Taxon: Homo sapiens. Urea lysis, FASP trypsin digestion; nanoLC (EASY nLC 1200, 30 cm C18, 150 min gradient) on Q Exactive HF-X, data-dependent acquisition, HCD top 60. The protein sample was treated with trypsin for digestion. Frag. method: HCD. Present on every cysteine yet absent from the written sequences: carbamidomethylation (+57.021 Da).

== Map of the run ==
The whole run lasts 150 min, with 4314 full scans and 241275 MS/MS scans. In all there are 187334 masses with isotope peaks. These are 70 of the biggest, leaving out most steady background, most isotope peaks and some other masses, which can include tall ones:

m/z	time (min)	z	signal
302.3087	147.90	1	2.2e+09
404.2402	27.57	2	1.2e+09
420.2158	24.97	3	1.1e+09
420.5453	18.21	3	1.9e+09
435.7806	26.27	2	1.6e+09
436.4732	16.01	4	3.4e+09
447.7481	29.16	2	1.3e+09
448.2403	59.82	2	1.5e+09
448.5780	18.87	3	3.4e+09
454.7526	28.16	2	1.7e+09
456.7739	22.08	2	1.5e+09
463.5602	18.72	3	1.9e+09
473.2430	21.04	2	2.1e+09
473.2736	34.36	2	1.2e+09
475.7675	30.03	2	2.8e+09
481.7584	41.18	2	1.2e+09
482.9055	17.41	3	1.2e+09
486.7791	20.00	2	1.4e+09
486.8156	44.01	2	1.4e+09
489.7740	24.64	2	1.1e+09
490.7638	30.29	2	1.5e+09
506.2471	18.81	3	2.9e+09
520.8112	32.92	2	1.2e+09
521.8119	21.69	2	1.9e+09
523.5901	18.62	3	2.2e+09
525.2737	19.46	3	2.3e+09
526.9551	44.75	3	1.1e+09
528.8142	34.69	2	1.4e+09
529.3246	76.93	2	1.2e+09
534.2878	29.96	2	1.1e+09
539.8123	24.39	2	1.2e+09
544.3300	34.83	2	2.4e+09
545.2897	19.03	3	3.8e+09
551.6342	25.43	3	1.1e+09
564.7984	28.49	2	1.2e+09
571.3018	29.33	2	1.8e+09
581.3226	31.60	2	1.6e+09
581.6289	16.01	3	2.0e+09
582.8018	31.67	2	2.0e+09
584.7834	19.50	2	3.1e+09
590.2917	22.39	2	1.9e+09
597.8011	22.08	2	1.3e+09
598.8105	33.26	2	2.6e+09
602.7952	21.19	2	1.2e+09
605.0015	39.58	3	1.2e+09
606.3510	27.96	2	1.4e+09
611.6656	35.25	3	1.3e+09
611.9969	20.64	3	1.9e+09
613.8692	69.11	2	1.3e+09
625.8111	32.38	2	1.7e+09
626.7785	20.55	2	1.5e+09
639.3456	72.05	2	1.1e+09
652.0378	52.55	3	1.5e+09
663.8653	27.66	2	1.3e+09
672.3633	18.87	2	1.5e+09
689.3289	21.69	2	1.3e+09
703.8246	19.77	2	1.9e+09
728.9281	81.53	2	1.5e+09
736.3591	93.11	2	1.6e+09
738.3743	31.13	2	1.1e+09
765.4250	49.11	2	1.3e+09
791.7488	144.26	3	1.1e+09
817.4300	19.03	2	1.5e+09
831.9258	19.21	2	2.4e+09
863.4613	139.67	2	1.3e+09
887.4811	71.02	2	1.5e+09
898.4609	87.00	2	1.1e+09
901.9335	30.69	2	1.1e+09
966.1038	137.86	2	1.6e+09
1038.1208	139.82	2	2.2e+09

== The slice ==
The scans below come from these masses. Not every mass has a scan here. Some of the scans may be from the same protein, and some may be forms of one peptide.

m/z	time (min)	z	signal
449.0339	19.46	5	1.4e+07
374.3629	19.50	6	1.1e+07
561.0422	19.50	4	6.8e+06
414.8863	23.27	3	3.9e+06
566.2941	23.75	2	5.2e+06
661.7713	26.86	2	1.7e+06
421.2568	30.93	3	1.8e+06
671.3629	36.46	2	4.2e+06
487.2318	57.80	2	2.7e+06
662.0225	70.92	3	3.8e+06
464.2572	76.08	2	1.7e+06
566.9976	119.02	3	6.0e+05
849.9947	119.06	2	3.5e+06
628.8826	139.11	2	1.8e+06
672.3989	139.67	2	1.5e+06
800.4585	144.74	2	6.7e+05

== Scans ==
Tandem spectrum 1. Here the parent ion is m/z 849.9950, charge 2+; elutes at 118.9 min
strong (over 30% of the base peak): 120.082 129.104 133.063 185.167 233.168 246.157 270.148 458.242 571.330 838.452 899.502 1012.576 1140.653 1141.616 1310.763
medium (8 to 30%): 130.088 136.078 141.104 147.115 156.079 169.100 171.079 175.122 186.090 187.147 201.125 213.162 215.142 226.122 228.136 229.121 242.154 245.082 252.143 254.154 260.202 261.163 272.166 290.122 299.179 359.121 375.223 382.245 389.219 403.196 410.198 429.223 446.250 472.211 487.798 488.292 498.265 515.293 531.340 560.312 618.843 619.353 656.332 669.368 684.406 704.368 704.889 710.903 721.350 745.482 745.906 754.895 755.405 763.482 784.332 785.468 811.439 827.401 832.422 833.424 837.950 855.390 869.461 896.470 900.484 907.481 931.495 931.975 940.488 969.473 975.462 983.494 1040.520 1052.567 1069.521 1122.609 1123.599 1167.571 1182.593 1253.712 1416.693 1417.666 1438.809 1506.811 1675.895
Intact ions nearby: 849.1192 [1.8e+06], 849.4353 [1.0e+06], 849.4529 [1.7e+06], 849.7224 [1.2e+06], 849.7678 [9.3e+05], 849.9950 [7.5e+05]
Sequences that fit: {"FLQGIQLNTILPDAR": "confident, 99%"}
Source protein: Lysosome-associated membrane glycoprotein 1 (LAMP1, P11279)
Ions assigned:
immonium F 120.08
y1 175.12
a2 233.17
y2 246.16
b2 261.16
b3 389.22
b4-NH3 429.22
b4 446.25
y4 458.24
y5 571.33
y11-NH3^2 618.84
b6-H2O 669.37
y6 684.41
y13-H2O^2 710.90
y7 785.47
y8 899.50
y9 1012.58
y10-H2O 1122.61
y10-NH3 1123.60
y10 1140.65
y11 1253.71
y12 1310.76
y13 1438.81
b14-H2O 1506.81

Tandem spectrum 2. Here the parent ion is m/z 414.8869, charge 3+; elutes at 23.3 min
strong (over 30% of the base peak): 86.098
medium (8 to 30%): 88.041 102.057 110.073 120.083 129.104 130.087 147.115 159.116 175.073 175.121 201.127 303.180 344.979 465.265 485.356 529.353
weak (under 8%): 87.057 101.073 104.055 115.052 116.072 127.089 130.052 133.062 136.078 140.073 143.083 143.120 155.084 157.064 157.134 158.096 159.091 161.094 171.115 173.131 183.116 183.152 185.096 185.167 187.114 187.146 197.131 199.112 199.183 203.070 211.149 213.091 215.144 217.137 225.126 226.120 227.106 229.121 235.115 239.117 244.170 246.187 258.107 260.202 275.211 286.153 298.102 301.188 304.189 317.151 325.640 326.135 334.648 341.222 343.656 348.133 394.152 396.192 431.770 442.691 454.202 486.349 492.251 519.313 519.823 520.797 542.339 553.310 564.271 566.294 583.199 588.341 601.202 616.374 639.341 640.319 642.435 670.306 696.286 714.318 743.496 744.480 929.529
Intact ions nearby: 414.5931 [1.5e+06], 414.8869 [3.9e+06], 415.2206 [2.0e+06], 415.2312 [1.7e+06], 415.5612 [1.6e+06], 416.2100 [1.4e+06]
Sequences that fit: {"DSCHTLLLQR": "confident, 98%"}
Source protein: RUN and FYVE domain-containing protein 1 (RUFY1, Q96T51)
Ions assigned:
immonium L/I 86.10
a1 88.04
immonium Q 101.07
immonium H 110.07
y1-NH3 158.10
a2 175.07
y1 175.12
b2 203.07
y2-NH3 286.15
y2 303.18
y7-H2O^2 431.77
y8^2 520.80
y4 529.35
b5-H2O 583.20
b5 601.20
y5 642.44
b6-H2O 696.29
y6 743.50

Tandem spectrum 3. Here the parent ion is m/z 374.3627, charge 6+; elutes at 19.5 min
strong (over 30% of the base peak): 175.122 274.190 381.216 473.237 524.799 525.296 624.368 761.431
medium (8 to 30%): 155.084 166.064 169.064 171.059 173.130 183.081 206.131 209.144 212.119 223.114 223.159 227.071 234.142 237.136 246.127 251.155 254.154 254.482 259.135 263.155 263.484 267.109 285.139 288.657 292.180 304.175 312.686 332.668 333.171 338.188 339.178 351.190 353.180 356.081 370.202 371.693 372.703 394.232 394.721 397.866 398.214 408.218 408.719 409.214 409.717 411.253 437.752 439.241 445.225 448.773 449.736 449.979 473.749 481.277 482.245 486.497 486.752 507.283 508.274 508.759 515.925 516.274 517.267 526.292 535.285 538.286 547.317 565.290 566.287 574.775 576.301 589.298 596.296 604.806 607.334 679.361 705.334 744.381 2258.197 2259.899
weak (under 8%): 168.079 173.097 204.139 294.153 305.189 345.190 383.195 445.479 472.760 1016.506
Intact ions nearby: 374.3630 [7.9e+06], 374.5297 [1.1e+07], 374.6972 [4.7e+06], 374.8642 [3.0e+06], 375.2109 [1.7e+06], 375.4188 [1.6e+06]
Sequences that fit: {"QGIFHIHEACSSIHVNHVR": "confident, 99%"}
Source protein: Isoform 4 of Acyl-coenzyme A thioesterase 9, mitochondrial (ACOT9, Q9Y305-4)
Ions assigned:
b2-H2O 168.08
b2-NH3 169.06
y1 175.12
y3^2 206.13
internal-HV-CO 209.14
internal-HI-CO 223.16
internal-HV 237.14
internal-HI 251.16
y6^3 254.48
y4^2 263.16
y2 274.19
internal-FH 285.14
y7^3 292.18
y5-NH3^2 304.18
y5^2 312.69
internal-SIH 338.19
b9^3 345.19
y6-NH3^2 372.70
y6^2 381.22
y3-NH3 394.23
b7-H2O^2 408.22
b7-NH3^2 408.72
y3 411.25
y7^2 437.75
y8-NH3^2 472.76
b8-NH3^2 473.24
y8^2 481.28
y4-H2O 507.28
y4-NH3 508.27
b9-NH3^2 508.76
y13^3 515.93
y9-NH3^2 516.27
b9^2 517.27
y9^2 524.80
y4 525.30
internal-FHIH 535.29
b5-H2O 565.29
b5-NH3 566.29
y10-NH3^2 596.30
y10^2 604.81
y5-NH3 607.33
y5 624.37
b6-NH3 679.36
y6 761.43
b9-NH3 1016.51

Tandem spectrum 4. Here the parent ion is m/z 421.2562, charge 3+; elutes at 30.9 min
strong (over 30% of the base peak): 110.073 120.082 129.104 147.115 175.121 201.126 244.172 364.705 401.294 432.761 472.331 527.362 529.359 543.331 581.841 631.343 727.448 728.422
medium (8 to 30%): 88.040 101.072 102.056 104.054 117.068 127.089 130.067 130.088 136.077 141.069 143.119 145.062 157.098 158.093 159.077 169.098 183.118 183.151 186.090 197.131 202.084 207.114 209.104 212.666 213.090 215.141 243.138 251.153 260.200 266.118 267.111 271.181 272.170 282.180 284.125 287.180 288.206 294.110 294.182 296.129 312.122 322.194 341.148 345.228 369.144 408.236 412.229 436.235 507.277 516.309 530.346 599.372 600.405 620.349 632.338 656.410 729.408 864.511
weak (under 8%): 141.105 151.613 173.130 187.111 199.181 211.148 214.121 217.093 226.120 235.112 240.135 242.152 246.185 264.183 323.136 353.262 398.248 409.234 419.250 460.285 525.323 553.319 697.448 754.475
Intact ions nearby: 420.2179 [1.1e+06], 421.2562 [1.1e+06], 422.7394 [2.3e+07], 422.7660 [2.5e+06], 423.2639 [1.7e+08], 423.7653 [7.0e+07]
Sequences that fit: {"VGGALHALPTGLR": "confident, 99%"}
Source protein: Protoporphyrinogen oxidase (PPOX, P50336)
Ions assigned:
immonium H 110.07
a2 129.10
b2 157.10
y1-NH3 158.09
y1 175.12
internal-GGA 186.09
b3 214.12
internal-GAL 242.15
y2-NH3 271.18
y5^2 272.17
y2 288.21
y3 345.23
b5 398.25
y8^2 432.76
y10-NH3^2 516.31
y5-H2O 525.32
y5 543.33
y12^2 581.84
y6 656.41
y7 727.45
y8 864.51

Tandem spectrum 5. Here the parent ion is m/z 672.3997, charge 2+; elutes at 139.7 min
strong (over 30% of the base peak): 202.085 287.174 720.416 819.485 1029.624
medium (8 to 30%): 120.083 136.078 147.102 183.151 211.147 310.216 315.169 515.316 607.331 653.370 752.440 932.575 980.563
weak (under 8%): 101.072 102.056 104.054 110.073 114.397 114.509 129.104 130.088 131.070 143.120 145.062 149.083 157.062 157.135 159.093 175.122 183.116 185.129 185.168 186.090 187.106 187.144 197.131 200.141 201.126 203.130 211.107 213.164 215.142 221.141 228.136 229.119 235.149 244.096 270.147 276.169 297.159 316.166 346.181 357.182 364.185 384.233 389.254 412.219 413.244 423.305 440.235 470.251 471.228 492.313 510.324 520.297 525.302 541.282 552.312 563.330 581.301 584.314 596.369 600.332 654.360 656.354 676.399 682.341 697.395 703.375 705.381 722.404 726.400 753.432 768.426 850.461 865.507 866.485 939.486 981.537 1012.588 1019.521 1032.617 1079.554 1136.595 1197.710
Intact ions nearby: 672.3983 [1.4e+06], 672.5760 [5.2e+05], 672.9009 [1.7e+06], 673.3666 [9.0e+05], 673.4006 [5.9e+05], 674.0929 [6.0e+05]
Sequences that fit: {"SGGLPLVLSMLTR": "confident, 99%"}
Source protein: Ubiquitin carboxyl-terminal hydrolase 9X (USP9X, Q93008)
Ions assigned:
immonium M 104.05
b2 145.06
y1 175.12
internal-LS-H2O 183.12
internal-LP-CO 183.15
internal-LV-CO 185.17
internal-LT-H2O 197.13
internal-LS 201.13
b3 202.09
internal-LP 211.15
internal-LV 213.16
internal-LT 215.14
internal-GGL 228.14
y2 276.17
a4 287.17
b4-H2O 297.16
internal-PLV 310.22
b4 315.17
internal-MLT 346.18
y3 389.25
b5 412.22
internal-LPLV 423.31
y9^2 515.32
y4 520.30
b6 525.30
y5 607.33
y6 720.42
y7 819.49
y8 932.58
y9-NH3 1012.59
y9 1029.62

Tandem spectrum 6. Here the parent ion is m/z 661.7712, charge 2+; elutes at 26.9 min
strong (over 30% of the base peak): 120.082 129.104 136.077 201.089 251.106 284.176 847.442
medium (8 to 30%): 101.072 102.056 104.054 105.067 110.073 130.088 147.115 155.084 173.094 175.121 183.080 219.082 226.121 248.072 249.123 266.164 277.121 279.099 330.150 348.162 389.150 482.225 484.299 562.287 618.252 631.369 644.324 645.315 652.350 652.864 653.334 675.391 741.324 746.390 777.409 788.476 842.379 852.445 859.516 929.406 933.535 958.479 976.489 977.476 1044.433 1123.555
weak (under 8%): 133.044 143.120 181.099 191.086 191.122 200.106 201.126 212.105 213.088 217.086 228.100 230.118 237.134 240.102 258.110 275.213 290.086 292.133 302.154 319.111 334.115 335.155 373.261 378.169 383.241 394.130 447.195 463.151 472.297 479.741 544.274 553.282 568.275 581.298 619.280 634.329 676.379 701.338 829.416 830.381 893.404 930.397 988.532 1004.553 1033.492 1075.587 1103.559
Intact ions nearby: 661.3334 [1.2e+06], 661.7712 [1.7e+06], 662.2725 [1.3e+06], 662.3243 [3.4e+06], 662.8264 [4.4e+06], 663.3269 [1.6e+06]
Sequences that fit: {"DYDSTCVFCR": "confident, 99%"}
Source protein: Adenosine 5'-monophosphoramidase HINT3 (HINT3, Q9NQE9)
Ions assigned:
immonium F 120.08
immonium C(cam) 133.04
immonium Y 136.08
y1 175.12
a2 251.11
b2 279.10
y2 335.16
b3 394.13
b4-H2O 463.15
y3 482.23
y4 581.30
y5 741.32
y6 842.38
y7 929.41
y8 1044.43

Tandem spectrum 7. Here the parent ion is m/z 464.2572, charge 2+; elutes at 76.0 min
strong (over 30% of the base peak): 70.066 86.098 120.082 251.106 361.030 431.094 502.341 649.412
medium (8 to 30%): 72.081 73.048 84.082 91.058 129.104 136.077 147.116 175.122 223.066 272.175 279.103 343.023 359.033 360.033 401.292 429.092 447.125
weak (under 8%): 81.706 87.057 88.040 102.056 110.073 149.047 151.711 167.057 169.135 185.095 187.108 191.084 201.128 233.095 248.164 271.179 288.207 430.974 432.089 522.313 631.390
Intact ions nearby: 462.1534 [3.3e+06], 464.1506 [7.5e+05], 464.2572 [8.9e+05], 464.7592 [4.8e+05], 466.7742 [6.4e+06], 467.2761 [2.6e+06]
Sequences that fit: {"DYFTLLR": "confident, 98%"}
Source protein: Ubiquitin carboxyl-terminal hydrolase 9X (USP9X, Q93008) (or a close relative)
Ions assigned:
immonium L/I 86.10
a1 88.04
immonium F 120.08
immonium Y 136.08
y1 175.12
a2 251.11
y2-NH3 271.18
b2 279.10
y2 288.21
y3 401.29
y4 502.34
y5 649.41

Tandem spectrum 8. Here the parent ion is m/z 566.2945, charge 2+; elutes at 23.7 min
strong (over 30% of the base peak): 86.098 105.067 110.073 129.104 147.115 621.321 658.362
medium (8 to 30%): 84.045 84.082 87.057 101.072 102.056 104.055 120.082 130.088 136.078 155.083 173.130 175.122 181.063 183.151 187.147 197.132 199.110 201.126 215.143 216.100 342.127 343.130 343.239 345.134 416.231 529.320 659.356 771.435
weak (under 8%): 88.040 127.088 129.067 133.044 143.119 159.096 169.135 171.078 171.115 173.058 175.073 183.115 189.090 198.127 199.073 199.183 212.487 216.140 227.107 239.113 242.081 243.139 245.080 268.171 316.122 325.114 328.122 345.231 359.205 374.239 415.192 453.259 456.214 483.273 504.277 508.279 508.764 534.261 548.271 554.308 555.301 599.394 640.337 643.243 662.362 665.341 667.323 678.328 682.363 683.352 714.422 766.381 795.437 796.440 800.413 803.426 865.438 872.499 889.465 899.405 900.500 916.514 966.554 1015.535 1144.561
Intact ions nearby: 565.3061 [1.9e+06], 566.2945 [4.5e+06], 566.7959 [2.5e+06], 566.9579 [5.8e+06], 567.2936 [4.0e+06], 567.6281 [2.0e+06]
Sequences that fit: {"DGSTIEIGPSR": "confident, 99%"}
Source protein: Alpha-centractin (ACTR1A, P61163)
Ions assigned:
immonium E-H2O 84.05
immonium L/I 86.10
a1 88.04
immonium E 102.06
b2 173.06
y1 175.12
b3-H2O 242.08
internal-IGP 268.17
b4-H2O 343.13
y3 359.21
y4 416.23
b5-H2O 456.21
y5 529.32
y6 658.36
y7 771.44
y8 872.50

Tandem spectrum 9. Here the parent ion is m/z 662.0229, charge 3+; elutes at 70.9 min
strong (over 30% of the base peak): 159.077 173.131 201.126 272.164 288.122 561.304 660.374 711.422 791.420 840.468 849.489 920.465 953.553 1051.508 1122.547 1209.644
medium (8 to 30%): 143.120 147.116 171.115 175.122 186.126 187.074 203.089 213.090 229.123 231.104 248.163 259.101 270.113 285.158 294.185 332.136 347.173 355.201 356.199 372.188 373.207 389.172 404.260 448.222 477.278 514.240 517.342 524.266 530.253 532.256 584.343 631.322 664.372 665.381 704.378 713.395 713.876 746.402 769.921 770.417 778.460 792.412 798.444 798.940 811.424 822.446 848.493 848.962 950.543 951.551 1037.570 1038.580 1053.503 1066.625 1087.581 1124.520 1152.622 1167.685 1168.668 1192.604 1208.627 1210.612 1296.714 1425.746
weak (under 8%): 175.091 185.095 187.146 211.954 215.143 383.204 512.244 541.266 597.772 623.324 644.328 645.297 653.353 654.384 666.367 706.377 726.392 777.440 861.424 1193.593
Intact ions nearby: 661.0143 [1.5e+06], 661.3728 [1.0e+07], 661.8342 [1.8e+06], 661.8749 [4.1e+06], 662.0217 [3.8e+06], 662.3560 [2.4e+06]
Sequences that fit: {"TGETGIEETILEGHLGVTK": "confident, 99%"}
Source protein: Ubiquitin carboxyl-terminal hydrolase 9X (USP9X, Q93008)
Ions assigned:
y1 147.12
b2 159.08
y2 248.16
b3-H2O 270.11
internal-TGI 272.16
b3 288.12
b4 389.17
y4 404.26
y9^2 477.28
y5 517.34
b6-H2O 541.27
y11^2 584.34
y6 654.38
y13-H2O^2 704.38
y7 711.42
y13^2 713.40
y14^2 769.92
y14^2 iso1 770.42
y15^2 798.44
y15^2 iso1 798.94
y8-H2O 822.45
y8 840.47
y16^2 848.96
y9 953.55
y10 1066.63
y11 1167.69
y12 1296.71
y13 1425.75

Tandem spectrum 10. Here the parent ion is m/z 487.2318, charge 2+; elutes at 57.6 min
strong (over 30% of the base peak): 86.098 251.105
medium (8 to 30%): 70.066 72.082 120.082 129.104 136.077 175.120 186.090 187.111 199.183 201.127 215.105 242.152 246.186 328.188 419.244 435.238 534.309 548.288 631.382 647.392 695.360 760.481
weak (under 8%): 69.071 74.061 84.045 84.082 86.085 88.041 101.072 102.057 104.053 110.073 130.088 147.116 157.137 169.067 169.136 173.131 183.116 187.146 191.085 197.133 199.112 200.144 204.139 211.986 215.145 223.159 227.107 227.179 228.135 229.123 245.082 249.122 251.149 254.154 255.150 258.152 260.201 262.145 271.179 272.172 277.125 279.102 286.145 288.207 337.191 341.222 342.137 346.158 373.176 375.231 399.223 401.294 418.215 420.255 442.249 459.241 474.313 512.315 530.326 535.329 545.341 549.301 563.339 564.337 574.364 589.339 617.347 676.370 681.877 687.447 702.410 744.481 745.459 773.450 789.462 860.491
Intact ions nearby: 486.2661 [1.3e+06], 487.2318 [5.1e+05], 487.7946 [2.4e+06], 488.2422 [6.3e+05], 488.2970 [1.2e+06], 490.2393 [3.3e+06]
Sequences that fit: {"DYFEFPR": "likely, 65%"}
Source protein: Ubiquitin carboxyl-terminal hydrolase 9X (USP9X, Q93008) (or a close relative), if the peptide is right
Ions assigned:
immonium P 70.07
immonium E-H2O 84.05
a1 88.04
immonium E 102.06
immonium F 120.08
immonium Y 136.08
y1 175.12
a2 251.11
y2-NH3 255.15
y2 272.17
b2 279.10
y3 419.24
y4 548.29
y5 695.36

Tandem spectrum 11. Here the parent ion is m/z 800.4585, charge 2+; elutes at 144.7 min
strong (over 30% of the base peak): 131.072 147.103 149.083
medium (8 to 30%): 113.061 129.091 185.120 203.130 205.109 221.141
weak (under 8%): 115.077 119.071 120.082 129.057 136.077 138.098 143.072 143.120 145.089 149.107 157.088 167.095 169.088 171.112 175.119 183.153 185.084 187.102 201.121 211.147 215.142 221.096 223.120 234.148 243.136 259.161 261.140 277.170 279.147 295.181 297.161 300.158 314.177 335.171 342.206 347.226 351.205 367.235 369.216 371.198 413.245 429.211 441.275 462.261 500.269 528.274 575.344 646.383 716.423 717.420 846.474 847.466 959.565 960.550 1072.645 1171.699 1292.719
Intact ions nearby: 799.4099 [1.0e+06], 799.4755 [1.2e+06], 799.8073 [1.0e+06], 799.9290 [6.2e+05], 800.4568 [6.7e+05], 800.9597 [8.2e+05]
Sequences that fit: {"GELEVLLEAAIDLSK": "probable, 90%"}
Source protein: Ubiquitin carboxyl-terminal hydrolase 9X (USP9X, Q93008)
Ions assigned:
y2 234.15
b3 300.16
y3 347.23
y4 462.26
b5 528.27
y5 575.34
y6 646.38
y7 717.42
y8 846.47
y9 959.57
y10 1072.65
y11 1171.70

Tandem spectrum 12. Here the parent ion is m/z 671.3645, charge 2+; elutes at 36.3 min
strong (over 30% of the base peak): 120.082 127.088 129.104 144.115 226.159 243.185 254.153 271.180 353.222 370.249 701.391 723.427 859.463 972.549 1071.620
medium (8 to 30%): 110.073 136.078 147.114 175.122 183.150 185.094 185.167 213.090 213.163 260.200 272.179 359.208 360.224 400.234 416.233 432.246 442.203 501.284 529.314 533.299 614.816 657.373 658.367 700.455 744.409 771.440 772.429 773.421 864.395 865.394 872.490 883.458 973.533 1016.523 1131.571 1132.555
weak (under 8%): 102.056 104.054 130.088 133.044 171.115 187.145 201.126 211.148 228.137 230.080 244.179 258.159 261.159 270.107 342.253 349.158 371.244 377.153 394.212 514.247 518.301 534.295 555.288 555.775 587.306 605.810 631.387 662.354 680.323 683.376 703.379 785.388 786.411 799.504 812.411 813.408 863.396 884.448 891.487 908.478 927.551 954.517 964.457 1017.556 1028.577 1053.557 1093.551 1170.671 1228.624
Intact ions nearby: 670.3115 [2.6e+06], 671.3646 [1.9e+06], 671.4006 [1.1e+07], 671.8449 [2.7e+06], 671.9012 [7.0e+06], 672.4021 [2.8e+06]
Compared with scan 8, the neutral mass is about 210.14 Da heavier. Recurring here: that scan's y1, y3, y4, y5, y6, y7 and y8.
Sequences that fit: {"LPDGSTIEIGPSR": "probable, 90%"}
Source protein: Alpha-centractin (ACTR1A, P61163)
Ions assigned:
immonium E 102.06
y1 175.12
a2 183.15
b2 211.15
y3 359.21
y4 416.23
y5 529.31
y12-H2O^2 605.81
y12^2 614.82
y6 658.37
precursor-H2O^2 662.35
y7 771.44
b8 813.41
y8 872.49
b9-H2O 908.48
y11 1131.57
y12 1228.62

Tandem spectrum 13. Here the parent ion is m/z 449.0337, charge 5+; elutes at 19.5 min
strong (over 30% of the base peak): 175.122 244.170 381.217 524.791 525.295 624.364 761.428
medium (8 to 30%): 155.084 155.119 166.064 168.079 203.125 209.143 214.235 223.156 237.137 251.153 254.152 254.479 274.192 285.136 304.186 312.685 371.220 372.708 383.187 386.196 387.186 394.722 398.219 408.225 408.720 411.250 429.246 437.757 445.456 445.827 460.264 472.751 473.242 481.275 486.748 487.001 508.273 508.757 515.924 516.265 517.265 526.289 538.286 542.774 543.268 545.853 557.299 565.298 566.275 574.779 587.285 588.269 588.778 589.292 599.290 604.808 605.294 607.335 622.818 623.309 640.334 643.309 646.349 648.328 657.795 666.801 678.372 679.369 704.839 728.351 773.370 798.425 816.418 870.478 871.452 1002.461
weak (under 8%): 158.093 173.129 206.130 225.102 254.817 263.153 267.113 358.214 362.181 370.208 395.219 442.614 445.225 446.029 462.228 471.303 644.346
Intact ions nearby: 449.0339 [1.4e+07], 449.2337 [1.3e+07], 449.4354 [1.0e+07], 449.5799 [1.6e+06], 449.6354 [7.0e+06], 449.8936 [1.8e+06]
The same neutral mass as scan 3, in a different charge state and at about the same time. Recurring here: that scan's y6, y6^2, y6^3, y7^2, y8^2, y9^2, y10^2 and y13^3.
Sequences that fit: {"QGIFHIHEACSSIHVNHVR": "confident, 99%"}
Source protein: Isoform 4 of Acyl-coenzyme A thioesterase 9, mitochondrial (ACOT9, Q9Y305-4)
Ions assigned:
a2 158.09
b2-H2O 168.08
y1 175.12
y3^2 206.13
internal-HV-CO 209.14
internal-HI-CO 223.16
internal-HV 237.14
internal-HI 251.15
y6^3 254.48
y4^2 263.15
internal-HE 267.11
y2 274.19
internal-FH 285.14
y5^2 312.69
y6-NH3^2 372.71
y6^2 381.22
b7-H2O^2 408.23
b7-NH3^2 408.72
y3 411.25
y7-NH3^2 429.25
y7^2 437.76
y8-NH3^2 472.75
b8-NH3^2 473.24
y8^2 481.28
y4-NH3 508.27
b9-NH3^2 508.76
y13^3 515.92
b9^2 517.27
y9^2 524.79
y4 525.30
b5-H2O 565.30
b5-NH3 566.28
b10-H2O^2 588.27
b10-NH3^2 588.78
y15^3 599.29
y10^2 604.81
y5-NH3 607.34
y5 624.36
y11^2 640.33
y16^3 648.33
b6-H2O 678.37
b6-NH3 679.37
y12^2 704.84
y6 761.43
y13^2 773.37
b7-NH3 816.42

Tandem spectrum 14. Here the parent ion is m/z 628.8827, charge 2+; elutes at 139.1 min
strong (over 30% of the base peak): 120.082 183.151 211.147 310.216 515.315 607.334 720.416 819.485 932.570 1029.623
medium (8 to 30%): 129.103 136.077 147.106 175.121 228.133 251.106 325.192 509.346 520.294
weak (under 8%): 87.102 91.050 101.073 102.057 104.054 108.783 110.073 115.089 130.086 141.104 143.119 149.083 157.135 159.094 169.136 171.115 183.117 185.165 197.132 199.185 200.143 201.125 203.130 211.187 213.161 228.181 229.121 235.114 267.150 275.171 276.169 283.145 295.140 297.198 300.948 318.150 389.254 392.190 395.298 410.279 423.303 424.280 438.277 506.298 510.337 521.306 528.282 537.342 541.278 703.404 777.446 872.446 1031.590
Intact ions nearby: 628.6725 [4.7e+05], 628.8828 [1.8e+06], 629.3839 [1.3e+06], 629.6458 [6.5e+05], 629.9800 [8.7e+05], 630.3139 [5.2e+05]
Relative to scan 5, the neutral mass is about 87.03 Da lighter. The peaks in common include that scan's y3, y4, y5, y6, y7, y8, y9 and y9^2. Shifted by that mass: scan 5's b4 to 228.13 (b3 here), b5 to 325.19 (b4 here), b6 to 438.28 (b5 here).
Sequences that fit: {"GGLPLVLSMLTR": "confident, 99%"}
Source protein: Ubiquitin carboxyl-terminal hydrolase 9X (USP9X, Q93008)
Ions assigned:
immonium M 104.05
internal-GL-CO 143.12
internal-GL 171.12
y1 175.12
internal-LP-CO 183.15
internal-LV-CO 185.17
a3 200.14
internal-LS 201.13
internal-LP 211.15
internal-LV 213.16
b3 228.13
y2 276.17
a4 297.20
internal-PLV 310.22
b4 325.19
y3 389.25
a5 410.28
internal-LPLV 423.30
b5 438.28
a6 509.35
internal-PLVLS 510.34
y9^2 515.32
y4 520.29
b6 537.34
y5 607.33
y6 720.42
y7 819.49
y8 932.57
y9 1029.62

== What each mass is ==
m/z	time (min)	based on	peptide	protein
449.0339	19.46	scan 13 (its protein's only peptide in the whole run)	QGIFHIHEACSSIHVNHVR	ACOT9 (rests on one peptide)
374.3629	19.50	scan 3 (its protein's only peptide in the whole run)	QGIFHIHEACSSIHVNHVR	ACOT9 (rests on one peptide)
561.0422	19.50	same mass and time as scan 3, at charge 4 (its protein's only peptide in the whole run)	QGIFHIHEACSSIHVNHVR	ACOT9 (rests on one peptide)
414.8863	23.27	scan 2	DSCHTLLLQR	RUFY1
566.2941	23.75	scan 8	DGSTIEIGPSR	ACTR1A
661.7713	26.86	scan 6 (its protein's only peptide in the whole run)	DYDSTCVFCR	HINT3 (rests on one peptide)
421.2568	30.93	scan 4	VGGALHALPTGLR	PPOX
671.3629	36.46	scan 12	LPDGSTIEIGPSR	ACTR1A
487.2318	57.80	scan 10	DYFEFPR (uncertain)	USP9X (or a close relative), if the peptide is right
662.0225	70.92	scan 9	TGETGIEETILEGHLGVTK	USP9X
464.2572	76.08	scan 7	DYFTLLR	USP9X (or a close relative)
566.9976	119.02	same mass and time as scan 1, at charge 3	FLQGIQLNTILPDAR	LAMP1
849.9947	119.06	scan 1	FLQGIQLNTILPDAR	LAMP1
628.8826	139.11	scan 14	GGLPLVLSMLTR	USP9X
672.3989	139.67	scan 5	SGGLPLVLSMLTR	USP9X
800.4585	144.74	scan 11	GELEVLLEAAIDLSK	USP9X

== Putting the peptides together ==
- Scans 5, 7, 9, 11 and 14: 5 peptides of Ubiquitin carboxyl-terminal hydrolase 9X (USP9X, Q93008). These scans cover residues 92-106, 1120-1132, 1374-1380 and 1417-1435 of its 2554 residues. 1 of the peptides could also come from a close relative. Scan 10 may belong here too.
- Scans 8 and 12: 2 peptides of Alpha-centractin (ACTR1A, P61163). These scans cover residues 243-255 of its 376 residues.